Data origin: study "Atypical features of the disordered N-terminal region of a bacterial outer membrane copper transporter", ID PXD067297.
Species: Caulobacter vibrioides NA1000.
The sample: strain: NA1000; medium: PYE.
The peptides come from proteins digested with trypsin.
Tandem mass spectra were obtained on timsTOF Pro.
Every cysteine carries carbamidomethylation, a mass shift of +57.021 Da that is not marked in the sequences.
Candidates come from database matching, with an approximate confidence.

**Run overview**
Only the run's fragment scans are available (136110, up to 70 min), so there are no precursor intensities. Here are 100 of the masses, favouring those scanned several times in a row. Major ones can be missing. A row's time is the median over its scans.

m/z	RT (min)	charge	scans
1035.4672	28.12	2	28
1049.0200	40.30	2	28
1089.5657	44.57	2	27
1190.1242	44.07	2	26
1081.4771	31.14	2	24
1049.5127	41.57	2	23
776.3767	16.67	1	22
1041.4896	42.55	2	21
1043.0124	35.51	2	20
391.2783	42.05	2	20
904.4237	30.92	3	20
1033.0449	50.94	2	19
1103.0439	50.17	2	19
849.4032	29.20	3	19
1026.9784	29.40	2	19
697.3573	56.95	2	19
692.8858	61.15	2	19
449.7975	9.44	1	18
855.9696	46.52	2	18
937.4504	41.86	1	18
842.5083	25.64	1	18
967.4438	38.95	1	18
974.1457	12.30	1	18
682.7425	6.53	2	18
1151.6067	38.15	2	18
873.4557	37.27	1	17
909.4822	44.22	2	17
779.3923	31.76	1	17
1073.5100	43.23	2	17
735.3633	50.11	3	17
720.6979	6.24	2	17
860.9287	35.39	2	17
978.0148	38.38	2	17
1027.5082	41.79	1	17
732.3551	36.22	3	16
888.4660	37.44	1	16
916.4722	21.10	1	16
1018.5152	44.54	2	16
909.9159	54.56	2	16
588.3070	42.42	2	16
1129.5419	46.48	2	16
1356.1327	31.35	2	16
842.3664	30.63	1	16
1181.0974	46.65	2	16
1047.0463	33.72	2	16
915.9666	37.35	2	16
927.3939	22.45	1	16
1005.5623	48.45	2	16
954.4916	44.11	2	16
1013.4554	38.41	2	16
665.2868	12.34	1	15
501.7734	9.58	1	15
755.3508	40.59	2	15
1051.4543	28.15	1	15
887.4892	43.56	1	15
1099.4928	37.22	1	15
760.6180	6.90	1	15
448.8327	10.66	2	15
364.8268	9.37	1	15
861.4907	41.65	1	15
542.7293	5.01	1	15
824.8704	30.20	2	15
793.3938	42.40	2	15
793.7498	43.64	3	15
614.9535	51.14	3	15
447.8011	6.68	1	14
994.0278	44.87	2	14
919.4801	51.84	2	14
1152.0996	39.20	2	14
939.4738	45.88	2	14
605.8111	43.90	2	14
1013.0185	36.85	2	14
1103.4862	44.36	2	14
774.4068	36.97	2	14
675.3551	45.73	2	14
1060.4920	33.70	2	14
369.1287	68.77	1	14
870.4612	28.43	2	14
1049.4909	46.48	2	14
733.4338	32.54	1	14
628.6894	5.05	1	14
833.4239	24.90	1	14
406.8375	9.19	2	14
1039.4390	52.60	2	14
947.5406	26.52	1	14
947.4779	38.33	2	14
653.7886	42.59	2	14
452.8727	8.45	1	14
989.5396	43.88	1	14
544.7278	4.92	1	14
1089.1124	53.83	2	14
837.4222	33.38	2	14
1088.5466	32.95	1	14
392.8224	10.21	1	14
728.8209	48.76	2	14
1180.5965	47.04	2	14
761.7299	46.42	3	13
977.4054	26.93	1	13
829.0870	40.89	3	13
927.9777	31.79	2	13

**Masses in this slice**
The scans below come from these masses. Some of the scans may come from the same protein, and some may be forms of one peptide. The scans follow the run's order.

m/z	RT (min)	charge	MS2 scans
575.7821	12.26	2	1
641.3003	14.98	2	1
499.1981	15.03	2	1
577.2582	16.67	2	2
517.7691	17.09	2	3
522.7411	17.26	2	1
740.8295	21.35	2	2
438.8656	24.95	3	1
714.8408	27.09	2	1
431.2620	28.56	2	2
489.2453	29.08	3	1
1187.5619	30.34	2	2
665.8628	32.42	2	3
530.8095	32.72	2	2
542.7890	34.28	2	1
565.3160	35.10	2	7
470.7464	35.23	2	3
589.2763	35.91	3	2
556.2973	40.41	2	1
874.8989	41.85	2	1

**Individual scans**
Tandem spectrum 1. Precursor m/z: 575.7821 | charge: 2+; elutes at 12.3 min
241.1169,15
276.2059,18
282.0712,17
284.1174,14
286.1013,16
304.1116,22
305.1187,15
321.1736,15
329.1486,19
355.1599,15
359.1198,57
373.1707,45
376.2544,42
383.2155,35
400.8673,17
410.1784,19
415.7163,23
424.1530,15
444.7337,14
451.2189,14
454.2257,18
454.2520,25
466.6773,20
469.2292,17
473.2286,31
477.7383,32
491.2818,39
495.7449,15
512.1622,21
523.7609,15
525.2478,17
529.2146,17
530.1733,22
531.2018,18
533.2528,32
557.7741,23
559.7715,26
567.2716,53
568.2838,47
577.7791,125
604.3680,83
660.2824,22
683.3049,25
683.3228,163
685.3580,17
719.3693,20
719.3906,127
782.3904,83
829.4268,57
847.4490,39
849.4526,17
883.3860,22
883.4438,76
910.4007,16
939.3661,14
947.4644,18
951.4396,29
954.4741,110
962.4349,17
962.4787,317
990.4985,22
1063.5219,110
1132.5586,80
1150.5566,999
Peak assignments: 376.25 (y3 +TKK), 491.28 (y4 +D), 604.37 (y5 +L), 719.39 (y6 +D), 847.45 (y7 +Q), 962.48 (y8 +D), 1063.52 (y9 +T), 304.11 (b3 +STD), 660.28 (b6 +QDL), 415.72 (y7-NH3++), 473.23 (y8-NH3++), 286.10 (b3-H2O), 530.17 (b5-NH3), 567.27 (precursor-NH3++), 1150.56 (precursor), 359.12 (DQD internal)
Ranked matches: {"STDQDLDTKK": "99%"}

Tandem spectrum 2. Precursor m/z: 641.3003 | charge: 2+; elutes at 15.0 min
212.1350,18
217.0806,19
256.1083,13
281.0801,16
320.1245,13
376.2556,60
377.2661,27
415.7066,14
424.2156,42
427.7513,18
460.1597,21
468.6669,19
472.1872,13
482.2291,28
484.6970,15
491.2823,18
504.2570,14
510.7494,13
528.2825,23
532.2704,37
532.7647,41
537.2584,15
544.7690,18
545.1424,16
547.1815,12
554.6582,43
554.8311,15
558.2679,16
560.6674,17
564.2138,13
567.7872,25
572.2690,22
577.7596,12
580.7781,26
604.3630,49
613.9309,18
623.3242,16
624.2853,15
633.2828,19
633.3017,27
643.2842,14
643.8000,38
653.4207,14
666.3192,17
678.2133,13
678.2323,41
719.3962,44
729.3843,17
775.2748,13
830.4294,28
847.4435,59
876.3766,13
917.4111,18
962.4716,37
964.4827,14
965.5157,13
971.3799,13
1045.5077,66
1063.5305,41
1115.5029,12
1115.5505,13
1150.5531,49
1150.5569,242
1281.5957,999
Relative to scan 1, this peptide measures about 131.04 Da heavier. The peaks in common include scan 1's y3, y4, y5, y6, y7, y8 and y9.
Peak assignments: 376.26 (y3 +TKK), 491.28 (y4 +D), 604.36 (y5 +L), 719.40 (y6 +D), 847.44 (y7 +Q), 962.47 (y8 +D), 1063.53 (y9 +T), 532.27 (y9++), 1150.56 (y10 +S), 320.12 (b3 +MST), 678.23 (b6 +DQD), 830.43 (y7-NH3), 1045.51 (y9-H2O), 1281.60 (precursor)
Ranked matches: {"MSTDQDLDTKK": "99%"}

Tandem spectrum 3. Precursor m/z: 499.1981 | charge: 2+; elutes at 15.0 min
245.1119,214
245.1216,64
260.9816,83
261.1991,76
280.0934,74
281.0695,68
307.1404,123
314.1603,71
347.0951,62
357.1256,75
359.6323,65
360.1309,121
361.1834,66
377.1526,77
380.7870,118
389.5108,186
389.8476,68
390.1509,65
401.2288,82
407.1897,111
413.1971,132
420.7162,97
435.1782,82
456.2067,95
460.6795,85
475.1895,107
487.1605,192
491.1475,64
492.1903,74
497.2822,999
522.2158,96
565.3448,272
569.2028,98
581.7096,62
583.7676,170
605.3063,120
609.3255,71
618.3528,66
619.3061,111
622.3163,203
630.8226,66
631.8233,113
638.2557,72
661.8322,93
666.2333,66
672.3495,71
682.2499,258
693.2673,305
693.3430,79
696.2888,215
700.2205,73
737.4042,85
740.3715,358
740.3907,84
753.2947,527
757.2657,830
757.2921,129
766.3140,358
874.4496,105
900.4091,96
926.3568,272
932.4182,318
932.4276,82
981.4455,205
Peak assignments: 245.11 (y2 +PE), 360.13 (y3 +D), 766.31 (y6 +DKY), 926.36 (y7 +C), 347.10 (b3 +ACD), 475.19 (b4 +K), 638.26 (b5 +Y), 753.29 (b6 +D), 377.15 (b6++)
Ranked matches: {"ACDKYDPE": "98%"}

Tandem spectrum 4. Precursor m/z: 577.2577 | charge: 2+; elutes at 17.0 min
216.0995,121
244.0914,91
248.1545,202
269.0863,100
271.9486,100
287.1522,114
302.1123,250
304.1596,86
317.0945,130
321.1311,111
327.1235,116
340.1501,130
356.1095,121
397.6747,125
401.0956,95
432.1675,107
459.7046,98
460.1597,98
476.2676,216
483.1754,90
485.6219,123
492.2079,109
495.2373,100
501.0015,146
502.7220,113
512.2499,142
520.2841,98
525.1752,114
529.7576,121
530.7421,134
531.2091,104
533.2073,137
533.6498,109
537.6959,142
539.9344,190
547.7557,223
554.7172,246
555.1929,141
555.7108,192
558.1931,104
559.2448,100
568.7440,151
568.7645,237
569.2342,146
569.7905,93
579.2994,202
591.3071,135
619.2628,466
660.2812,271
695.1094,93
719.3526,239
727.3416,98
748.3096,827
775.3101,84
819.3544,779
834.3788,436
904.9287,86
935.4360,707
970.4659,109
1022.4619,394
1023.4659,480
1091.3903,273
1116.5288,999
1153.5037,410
Against scan 2, the neutral mass is about 128.09 Da lighter. Shifted by that mass: scan 2's y5 to 476.27 (y4 here), y6 to 591.31 (y5 here), y7 to 719.35 (y6 here), y8 to 834.38 (y7 here), y9 to 935.44 (y8 here).
Peak assignments: 476.27 (y4), 591.31 (y5 +D), 719.35 (y6 +Q), 834.38 (y7 +D), 935.44 (y8 +T), 1022.46 (y9 +S), 287.15 (y5-H2O++), 459.70 (y8-NH3++), 502.72 (y9-H2O++), 302.11 (b3-H2O), 568.74 (precursor-NH3++), 1153.50 (precursor), 432.17 (STDQ internal), 1023.47 (y9 isotope)
Ranked matches: {"MSTDQDLDTK": "99%"}

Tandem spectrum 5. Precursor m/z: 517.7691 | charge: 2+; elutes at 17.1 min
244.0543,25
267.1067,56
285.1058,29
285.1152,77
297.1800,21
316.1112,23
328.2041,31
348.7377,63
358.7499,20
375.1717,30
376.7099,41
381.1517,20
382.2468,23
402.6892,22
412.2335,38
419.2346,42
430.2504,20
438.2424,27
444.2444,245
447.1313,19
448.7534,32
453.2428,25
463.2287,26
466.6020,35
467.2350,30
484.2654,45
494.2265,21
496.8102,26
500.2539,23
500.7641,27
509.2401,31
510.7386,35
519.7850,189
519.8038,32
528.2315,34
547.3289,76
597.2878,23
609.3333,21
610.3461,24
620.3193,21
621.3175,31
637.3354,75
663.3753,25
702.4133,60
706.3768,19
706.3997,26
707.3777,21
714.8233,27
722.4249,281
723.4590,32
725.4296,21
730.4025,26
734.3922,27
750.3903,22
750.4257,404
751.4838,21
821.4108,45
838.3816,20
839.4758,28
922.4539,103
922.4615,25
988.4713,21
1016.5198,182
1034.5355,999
Peak assignments: 285.12 (y2 +HE), 597.29 (y6), 438.24 (b4), 637.34 (b7 +AGA), 750.43 (b8 +L), 444.24 (b9++ +H), 267.11 (y2-H2O), 620.32 (b7-NH3), 722.42 (a8), 1034.54 (precursor)
Ranked matches: {"RPSPAGALHE": "35%"}

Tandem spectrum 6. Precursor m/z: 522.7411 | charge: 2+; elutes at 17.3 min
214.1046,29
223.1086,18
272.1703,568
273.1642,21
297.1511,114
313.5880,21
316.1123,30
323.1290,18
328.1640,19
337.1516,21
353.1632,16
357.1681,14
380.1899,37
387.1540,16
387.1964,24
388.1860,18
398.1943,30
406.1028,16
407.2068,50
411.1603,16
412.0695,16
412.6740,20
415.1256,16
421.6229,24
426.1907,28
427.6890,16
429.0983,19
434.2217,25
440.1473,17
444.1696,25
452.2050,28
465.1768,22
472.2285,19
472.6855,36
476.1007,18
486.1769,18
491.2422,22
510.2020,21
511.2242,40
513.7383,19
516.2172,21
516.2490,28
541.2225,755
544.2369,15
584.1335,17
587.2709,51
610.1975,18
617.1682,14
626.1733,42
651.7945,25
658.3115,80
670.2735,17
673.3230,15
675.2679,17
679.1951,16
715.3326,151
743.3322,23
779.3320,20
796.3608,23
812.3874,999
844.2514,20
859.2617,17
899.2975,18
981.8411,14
Peak assignments: 272.17 (y2 +PR), 387.20 (y3 +D), 587.27 (y5 +AE), 658.31 (y6 +A), 715.33 (y7 +G), 812.39 (y8 +P), 513.74 (precursor-H2O++), 316.11 (AED internal), 541.22 (PGAAED internal)
Ranked matches: {"TMPGAAEDPR": "99%"}

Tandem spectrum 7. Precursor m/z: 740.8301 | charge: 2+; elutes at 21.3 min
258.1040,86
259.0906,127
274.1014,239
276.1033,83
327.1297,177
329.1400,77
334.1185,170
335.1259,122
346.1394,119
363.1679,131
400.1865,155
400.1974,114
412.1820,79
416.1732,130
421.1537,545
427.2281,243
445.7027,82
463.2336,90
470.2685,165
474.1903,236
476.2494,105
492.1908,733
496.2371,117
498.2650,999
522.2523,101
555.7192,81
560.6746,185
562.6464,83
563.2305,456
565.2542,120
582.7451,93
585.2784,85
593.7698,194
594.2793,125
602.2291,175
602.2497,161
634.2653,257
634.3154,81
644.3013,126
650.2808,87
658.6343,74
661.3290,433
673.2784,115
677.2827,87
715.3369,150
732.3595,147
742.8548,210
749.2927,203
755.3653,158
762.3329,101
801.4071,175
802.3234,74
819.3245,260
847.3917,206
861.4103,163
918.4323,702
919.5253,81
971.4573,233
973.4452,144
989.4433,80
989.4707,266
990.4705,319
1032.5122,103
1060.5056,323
Peak assignments: 334.12 (y3 +GEE), 421.15 (y4 +S), 492.19 (y5 +A), 563.23 (y6 +A), 634.27 (y7 +A), 749.29 (y8 +D), 427.23 (b4), 498.27 (b5 +A), 661.33 (b6 +Y), 732.36 (b7 +A), 847.39 (b8 +D), 918.43 (b9 +A), 989.47 (b10 +A), 1060.51 (b11 +A), 259.09 (y2-H2O), 802.32 (y9-H2O), 644.30 (b6-NH3), 715.34 (b7-NH3), 971.46 (b10-H2O), 470.27 (a5), 1032.51 (a11), 274.10 (SGE internal), 363.17 (QAY internal), 990.47 (b10 isotope)
Ranked matches: {"AVQQAYADAAASGEE": "99%"}

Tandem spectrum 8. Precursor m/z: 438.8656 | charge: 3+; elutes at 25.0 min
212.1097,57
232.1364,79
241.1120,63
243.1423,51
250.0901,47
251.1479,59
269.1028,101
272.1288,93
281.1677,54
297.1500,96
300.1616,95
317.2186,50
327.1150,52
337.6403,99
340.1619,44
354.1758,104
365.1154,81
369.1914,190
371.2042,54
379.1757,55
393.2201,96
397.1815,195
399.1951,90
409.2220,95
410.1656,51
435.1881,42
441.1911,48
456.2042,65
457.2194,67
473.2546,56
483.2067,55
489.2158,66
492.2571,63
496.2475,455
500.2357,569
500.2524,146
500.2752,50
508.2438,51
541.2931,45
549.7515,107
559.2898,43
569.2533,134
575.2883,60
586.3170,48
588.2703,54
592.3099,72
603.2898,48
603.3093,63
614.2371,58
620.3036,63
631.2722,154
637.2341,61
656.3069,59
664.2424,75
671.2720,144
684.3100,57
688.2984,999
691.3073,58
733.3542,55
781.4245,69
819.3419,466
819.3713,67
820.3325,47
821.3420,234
Peak assignments: 232.14 (y2 +GR), 500.24 (y4 +MH), 631.27 (y5 +M), 688.30 (y6 +G), 819.34 (y7 +M), 340.16 (b5), 397.18 (b6 +G), 496.25 (b7 +V), 684.31 (b9 +MG), 483.21 (y4-NH3), 671.27 (y6-NH3), 379.18 (b6-H2O), 241.11 (MH-CO internal), 269.10 (MH internal)
Ranked matches: {"PAGGGGVMGMMHGR": "99%"}

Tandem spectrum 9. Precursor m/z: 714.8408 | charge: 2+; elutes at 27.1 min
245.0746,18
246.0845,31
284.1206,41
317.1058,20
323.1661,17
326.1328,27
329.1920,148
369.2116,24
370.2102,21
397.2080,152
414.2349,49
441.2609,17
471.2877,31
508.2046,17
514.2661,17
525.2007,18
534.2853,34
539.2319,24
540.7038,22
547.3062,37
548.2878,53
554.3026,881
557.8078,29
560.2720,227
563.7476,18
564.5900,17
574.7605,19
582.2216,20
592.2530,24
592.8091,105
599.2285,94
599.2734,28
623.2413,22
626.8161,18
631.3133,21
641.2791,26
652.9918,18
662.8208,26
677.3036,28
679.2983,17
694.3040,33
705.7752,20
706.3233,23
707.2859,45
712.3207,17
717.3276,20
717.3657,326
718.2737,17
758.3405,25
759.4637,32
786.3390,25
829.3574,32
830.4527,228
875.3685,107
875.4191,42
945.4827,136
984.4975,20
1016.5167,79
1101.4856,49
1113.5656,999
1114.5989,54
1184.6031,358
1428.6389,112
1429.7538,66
Peak assignments: 329.19 (y3 +PGR), 554.30 (y6 +PGA), 717.37 (y7 +Y), 830.45 (y8 +L), 945.48 (y9 +D), 1016.52 (y10 +A), 1113.57 (y11 +P), 1184.60 (y12 +A), 592.81 (y12++), 245.07 (b2 +DE), 599.23 (b6), 712.32 (b7 +L), 875.37 (b8 +Y), 548.29 (y11-H2O++), 694.30 (b7-H2O), 706.32 (precursor-NH3++), 284.12 (PAD internal), 397.21 (PADL internal), 560.27 (PADLY internal)
Ranked matches: {"DEAPADLYPGAPGR": "99%"}

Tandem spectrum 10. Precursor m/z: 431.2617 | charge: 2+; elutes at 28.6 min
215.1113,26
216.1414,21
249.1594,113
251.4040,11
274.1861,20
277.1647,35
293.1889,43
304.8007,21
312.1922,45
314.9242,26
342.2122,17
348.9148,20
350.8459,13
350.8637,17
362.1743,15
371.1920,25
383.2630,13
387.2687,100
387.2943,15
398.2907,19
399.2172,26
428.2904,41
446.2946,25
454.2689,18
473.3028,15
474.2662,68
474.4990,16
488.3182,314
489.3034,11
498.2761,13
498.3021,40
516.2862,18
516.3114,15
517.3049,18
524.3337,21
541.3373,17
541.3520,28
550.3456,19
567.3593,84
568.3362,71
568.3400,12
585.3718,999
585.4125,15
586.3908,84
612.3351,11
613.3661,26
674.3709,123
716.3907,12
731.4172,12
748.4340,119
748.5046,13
Peak assignments: 274.19 (y2 +VR), 387.27 (y3 +L), 488.32 (y4 +T), 585.37 (y5 +P), 293.19 (y5++), 748.43 (y6 +Y), 567.36 (y5-H2O), 568.34 (y5-NH3), 249.16 (a2), 312.19 (PTL internal)
Ranked matches: {"IYPTLVR": "99%"}

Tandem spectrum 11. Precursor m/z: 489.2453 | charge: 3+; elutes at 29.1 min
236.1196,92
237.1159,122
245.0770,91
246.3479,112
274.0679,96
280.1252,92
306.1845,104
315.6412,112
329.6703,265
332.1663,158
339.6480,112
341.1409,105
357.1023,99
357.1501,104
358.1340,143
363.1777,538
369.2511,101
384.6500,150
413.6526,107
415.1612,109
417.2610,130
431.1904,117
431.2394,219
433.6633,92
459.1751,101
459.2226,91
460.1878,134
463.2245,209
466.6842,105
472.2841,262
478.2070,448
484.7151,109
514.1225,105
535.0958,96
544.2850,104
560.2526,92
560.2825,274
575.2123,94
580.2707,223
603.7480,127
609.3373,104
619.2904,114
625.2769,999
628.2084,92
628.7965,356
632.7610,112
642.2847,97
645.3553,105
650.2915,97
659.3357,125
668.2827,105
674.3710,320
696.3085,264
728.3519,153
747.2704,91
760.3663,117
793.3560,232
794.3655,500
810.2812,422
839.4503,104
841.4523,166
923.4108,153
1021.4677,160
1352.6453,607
Peak assignments: 363.18 (y3 +GMR), 478.21 (y4 +D), 625.28 (y5 +F), 696.31 (y6 +A), 793.36 (y7 +P), 1021.47 (y9 +VE), 1352.65 (y12 +PPH), 841.45 (b8), 460.19 (y4-H2O), 339.65 (y6-H2O++), 619.29 (y11-H2O++), 431.19 (PAFD internal), 431.24 (PPHV internal), 463.22 (PHVE internal), 560.28 (PPHVE internal)
Ranked matches: {"LPPHVEPAFDGMR": "99%"}

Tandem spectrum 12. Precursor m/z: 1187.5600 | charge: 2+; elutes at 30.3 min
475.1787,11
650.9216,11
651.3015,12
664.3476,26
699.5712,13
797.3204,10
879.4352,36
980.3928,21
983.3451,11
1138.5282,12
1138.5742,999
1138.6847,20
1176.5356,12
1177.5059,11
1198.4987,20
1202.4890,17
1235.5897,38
Peak assignments: none made
Ranked matches: none found

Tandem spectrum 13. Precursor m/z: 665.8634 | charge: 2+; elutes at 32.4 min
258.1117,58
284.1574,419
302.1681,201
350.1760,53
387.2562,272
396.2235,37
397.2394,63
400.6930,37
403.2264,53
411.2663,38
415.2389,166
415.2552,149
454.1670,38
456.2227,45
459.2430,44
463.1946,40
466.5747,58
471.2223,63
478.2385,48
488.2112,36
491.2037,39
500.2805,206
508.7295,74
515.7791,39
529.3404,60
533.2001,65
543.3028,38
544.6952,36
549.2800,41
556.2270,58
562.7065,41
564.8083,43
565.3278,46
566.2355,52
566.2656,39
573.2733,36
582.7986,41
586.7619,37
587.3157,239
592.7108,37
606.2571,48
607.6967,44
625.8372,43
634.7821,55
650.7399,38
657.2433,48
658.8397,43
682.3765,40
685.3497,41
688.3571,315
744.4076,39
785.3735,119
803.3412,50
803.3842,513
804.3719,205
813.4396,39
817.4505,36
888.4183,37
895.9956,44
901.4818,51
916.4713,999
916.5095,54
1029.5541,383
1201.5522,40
Peak assignments: 403.23 (y3 +DLR), 500.28 (y4 +P), 587.32 (y5 +S), 688.36 (y6 +T), 803.38 (y7 +D), 916.47 (y8 +I), 1029.55 (y9 +I), 564.81 (y10++ +V), 302.17 (b3 +TTV), 415.26 (b4 +I), 744.41 (b7 +IDT), 785.37 (y7-H2O), 284.16 (b3-H2O), 397.24 (b4-H2O), 813.44 (b8-H2O), 387.26 (a4)
Ranked matches: {"TTVIIDTSPDLR": "99%"}

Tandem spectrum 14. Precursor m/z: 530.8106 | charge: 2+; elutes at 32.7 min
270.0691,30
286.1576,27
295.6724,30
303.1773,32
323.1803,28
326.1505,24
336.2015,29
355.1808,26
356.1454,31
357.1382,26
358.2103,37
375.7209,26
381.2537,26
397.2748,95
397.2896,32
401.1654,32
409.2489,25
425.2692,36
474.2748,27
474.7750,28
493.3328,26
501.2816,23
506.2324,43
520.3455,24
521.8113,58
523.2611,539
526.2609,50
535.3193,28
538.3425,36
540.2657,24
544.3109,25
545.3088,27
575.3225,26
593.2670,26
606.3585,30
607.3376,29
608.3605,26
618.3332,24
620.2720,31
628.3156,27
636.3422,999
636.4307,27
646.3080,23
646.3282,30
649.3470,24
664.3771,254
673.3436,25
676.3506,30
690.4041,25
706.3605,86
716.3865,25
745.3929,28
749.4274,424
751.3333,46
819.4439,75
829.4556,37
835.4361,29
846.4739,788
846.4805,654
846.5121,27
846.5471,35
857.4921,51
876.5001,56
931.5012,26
Peak assignments: 303.18 (y2 +QR), 523.26 (y4 +GY), 636.34 (y5 +L), 749.43 (y6 +L), 846.48 (y7 +P), 474.27 (y8++ +T), 425.27 (b4), 506.23 (y4-NH3), 829.46 (y7-NH3), 520.35 (b5-H2O), 521.81 (precursor-H2O++), 544.31 (PLLGY internal), 474.78 (y8++ isotope)
Ranked matches: {"LTPLLGYQR": "99%"}

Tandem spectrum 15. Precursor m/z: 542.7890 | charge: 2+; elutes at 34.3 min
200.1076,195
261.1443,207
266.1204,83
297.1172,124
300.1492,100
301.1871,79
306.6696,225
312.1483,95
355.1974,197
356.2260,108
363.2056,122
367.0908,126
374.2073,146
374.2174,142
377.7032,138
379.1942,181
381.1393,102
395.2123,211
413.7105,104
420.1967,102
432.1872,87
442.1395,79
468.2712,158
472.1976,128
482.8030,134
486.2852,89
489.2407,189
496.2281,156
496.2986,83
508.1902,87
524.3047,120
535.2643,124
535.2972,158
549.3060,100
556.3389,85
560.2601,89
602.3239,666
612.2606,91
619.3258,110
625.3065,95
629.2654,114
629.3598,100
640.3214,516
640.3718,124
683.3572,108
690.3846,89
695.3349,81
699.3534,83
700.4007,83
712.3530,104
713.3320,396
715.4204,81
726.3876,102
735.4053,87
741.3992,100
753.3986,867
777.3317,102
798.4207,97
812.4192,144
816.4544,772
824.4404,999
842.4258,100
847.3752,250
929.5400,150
Peak assignments: 261.14 (y2 +LE), 640.32 (b7), 753.40 (b8 +I), 824.44 (b9 +A), 735.41 (b8-H2O)
Ranked matches: {"FGHAAGVIALE": "40%"}

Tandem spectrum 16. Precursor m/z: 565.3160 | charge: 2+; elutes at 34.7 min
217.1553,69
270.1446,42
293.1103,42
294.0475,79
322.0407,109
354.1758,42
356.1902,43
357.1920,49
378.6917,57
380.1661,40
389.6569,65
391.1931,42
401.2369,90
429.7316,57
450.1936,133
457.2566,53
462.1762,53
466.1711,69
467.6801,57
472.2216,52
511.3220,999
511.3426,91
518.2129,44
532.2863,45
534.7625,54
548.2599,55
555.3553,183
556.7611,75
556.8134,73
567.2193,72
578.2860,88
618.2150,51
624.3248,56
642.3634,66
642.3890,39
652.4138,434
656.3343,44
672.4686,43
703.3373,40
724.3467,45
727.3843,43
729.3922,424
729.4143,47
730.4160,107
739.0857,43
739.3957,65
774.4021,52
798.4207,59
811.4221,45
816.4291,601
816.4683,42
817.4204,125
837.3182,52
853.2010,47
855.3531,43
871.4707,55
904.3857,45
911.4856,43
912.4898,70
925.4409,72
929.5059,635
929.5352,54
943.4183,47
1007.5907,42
Peak assignments: 511.32 (y5), 642.36 (y6 +M), 729.39 (y7 +S), 816.43 (y8 +S), 929.51 (y9 +L), 401.24 (b4), 356.19 (y7-H2O++), 798.42 (y8-H2O), 911.49 (y9-H2O), 912.49 (y9-NH3)
Ranked matches: {"SILSSMPPAVK": "99%"}

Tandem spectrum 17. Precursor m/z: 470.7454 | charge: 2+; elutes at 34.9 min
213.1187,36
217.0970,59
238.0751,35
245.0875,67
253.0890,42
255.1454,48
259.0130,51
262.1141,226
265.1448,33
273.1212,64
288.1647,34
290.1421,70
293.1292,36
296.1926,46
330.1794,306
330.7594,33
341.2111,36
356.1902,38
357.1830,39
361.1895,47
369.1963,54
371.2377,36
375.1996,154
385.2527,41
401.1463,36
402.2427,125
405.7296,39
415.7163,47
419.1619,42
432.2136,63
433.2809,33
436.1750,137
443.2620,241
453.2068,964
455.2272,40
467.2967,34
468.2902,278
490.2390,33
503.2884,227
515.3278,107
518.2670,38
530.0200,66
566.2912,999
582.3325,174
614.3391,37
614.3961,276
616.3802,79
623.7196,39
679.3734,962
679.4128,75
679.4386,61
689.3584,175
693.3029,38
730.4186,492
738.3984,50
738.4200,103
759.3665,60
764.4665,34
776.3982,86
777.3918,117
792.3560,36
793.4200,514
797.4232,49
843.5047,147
Peak assignments: 290.14 (y2 +DR), 453.21 (y3 +Y), 566.29 (y4 +L), 679.37 (y5 +L), 793.42 (y6 +N), 262.11 (b2 +FN), 375.20 (b3 +L), 273.12 (y2-NH3), 436.18 (y3-NH3), 776.40 (y6-NH3), 245.09 (b2-NH3)
Ranked matches: {"FNLLYDR": "99%"}

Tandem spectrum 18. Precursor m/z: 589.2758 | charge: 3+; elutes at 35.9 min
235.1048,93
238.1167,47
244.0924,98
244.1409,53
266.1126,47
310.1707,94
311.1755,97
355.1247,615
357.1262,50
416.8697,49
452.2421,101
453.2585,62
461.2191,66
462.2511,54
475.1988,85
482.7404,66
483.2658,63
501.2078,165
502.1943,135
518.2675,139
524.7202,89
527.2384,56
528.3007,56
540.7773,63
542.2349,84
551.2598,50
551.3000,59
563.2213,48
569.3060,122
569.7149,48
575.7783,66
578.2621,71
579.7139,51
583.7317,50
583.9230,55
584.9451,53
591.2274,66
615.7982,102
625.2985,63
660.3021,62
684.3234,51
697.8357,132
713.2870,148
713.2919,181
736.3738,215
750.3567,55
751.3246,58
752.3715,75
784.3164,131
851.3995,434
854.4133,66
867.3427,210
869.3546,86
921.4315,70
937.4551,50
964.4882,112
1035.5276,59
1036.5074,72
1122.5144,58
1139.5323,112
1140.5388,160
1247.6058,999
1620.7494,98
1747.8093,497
Peak assignments: 310.17 (y2 +YK), 452.24 (y4 +AA), 736.37 (y6 +FH), 851.40 (y7 +D), 964.49 (y8 +I), 482.74 (y8++), 1035.53 (y9 +A), 518.27 (y9++), 575.78 (y10++ +D), 1247.61 (y11 +P), 697.84 (y12++ +F), 615.80 (y11-NH3++), 1620.75 (y14-NH3), 355.12 (b3-NH3), 501.21 (b4-H2O), 502.19 (b4-NH3), 713.29 (b6-H2O), 784.32 (b7-H2O), 235.10 (AY internal), 244.09 (QD internal)
Ranked matches: {"QQDFPDAIDFHAAYK": "99%"}

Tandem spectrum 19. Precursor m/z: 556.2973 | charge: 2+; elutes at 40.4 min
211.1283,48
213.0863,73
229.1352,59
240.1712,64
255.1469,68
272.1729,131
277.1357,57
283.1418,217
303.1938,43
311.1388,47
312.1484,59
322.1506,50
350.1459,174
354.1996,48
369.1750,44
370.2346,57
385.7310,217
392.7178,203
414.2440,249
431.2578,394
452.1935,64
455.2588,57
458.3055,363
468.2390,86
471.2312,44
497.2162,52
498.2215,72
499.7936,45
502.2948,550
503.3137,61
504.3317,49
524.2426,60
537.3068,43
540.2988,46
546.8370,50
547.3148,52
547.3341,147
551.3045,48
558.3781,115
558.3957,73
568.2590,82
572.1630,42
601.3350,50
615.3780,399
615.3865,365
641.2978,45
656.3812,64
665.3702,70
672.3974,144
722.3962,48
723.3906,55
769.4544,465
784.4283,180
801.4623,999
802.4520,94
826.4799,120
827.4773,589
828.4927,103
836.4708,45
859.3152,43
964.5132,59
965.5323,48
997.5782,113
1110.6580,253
Peak assignments: 431.26 (y5), 502.29 (y6 +A), 615.39 (y7 +I), 801.46 (y8 +W), 964.51 (y9 +Y), 311.14 (b2 +FY), 497.22 (b3 +W), 784.43 (y8-NH3), 392.72 (y8-NH3++), 283.14 (a2)
Ranked matches: {"FYWIAGGVAK": "99%"}
Probable co-eluting peptide: LGLGPDVVLAR (2+), giving 458.31 (y4), 672.40 (y6), 769.45 (y7), 826.48 (y8)

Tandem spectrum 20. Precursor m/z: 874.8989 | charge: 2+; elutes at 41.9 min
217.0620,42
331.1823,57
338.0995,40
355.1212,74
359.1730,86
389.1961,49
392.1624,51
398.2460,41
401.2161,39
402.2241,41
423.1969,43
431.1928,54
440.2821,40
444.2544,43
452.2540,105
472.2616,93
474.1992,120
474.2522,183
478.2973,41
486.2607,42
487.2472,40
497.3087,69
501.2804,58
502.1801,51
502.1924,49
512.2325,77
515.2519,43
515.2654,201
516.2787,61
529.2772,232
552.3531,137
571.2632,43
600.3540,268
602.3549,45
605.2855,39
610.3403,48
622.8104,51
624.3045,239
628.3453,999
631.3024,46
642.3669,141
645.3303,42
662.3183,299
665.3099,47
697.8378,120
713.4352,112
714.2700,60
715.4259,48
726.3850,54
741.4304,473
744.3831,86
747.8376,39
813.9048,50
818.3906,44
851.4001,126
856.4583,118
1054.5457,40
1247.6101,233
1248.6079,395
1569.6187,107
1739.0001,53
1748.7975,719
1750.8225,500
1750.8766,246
Against scan 18, this peptide measures about 17.02 Da lighter. The peaks in common include that scan's y4, y7, y11 and y12++.
Peak assignments: 452.25 (y4), 851.40 (y7 +DFH), 1247.61 (y11), 624.30 (y11++), 697.84 (y12++ +F), 355.12 (b3 +[-17.0265]-QQD), 502.19 (b4 +F), 714.27 (b6 +PD), 338.10 (b3-NH3), 474.20 (a4)
Ranked matches: {"[-17.0265]-QQDFPDAIDFHAAYK": "90%"}

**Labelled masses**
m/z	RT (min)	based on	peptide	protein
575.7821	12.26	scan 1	STDQDLDTKK	hemF
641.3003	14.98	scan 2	MSTDQDLDTKK	hemF
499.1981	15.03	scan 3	ACDKYDPE	hemF
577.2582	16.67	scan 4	MSTDQDLDTK	hemF
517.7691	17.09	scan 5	RPSPAGALHE (only a guess)	Metal-dependent hydrolase (A0A0H3C7N9), if the peptide is right
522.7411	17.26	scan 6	TMPGAAEDPR	hemF
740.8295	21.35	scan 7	AVQQAYADAAASGEE	murD
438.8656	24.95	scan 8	PAGGGGVMGMMHGR	hemF
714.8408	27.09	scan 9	DEAPADLYPGAPGR	hemF
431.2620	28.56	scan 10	IYPTLVR	hemF
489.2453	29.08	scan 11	LPPHVEPAFDGMR	Metal-dependent hydrolase (A0A0H3C7N9)
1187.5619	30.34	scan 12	unassigned	-
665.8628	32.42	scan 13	TTVIIDTSPDLR	Metal-dependent hydrolase (A0A0H3C7N9)
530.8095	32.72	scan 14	LTPLLGYQR	hemF
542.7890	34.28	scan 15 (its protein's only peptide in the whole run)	FGHAAGVIALE (only a guess)	DUF484 domain-containing protein (A0A0H3C6L2), if the peptide is right (rests on one peptide)
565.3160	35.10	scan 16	SILSSMPPAVK	hemF
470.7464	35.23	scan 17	FNLLYDR	hemF
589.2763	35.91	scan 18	QQDFPDAIDFHAAYK	hemF
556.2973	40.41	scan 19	FYWIAGGVAK	murD
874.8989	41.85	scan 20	[-17.0265]-QQDFPDAIDFHAAYK	hemF

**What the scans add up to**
- Scans 1, 2, 3, 4, 6, 8, 9, 10, 14, 16, 17, 18 and 20: 12 peptides of Oxygen-dependent coproporphyrinogen-III oxidase (hemF, B8GZX1). These scans cover residues 1-11, 34-47, 56-69, 92-101, 141-164, 166-173, 227-233, 258-264 and 278-288 of its 290 residues.
- Scans 7 and 19: 2 peptides of UDP-N-acetylmuramoylalanine--D-glutamate ligase (murD, B8H096). These scans cover residues 360-369 and 415-429 of its 471 residues.
- Scans 11 and 13: 2 peptides of Metal-dependent hydrolase (CCNA_01897, A0A0H3C7N9). These scans cover residues 56-67 and 253-265 of its 268 residues. Scan 5 may belong here too.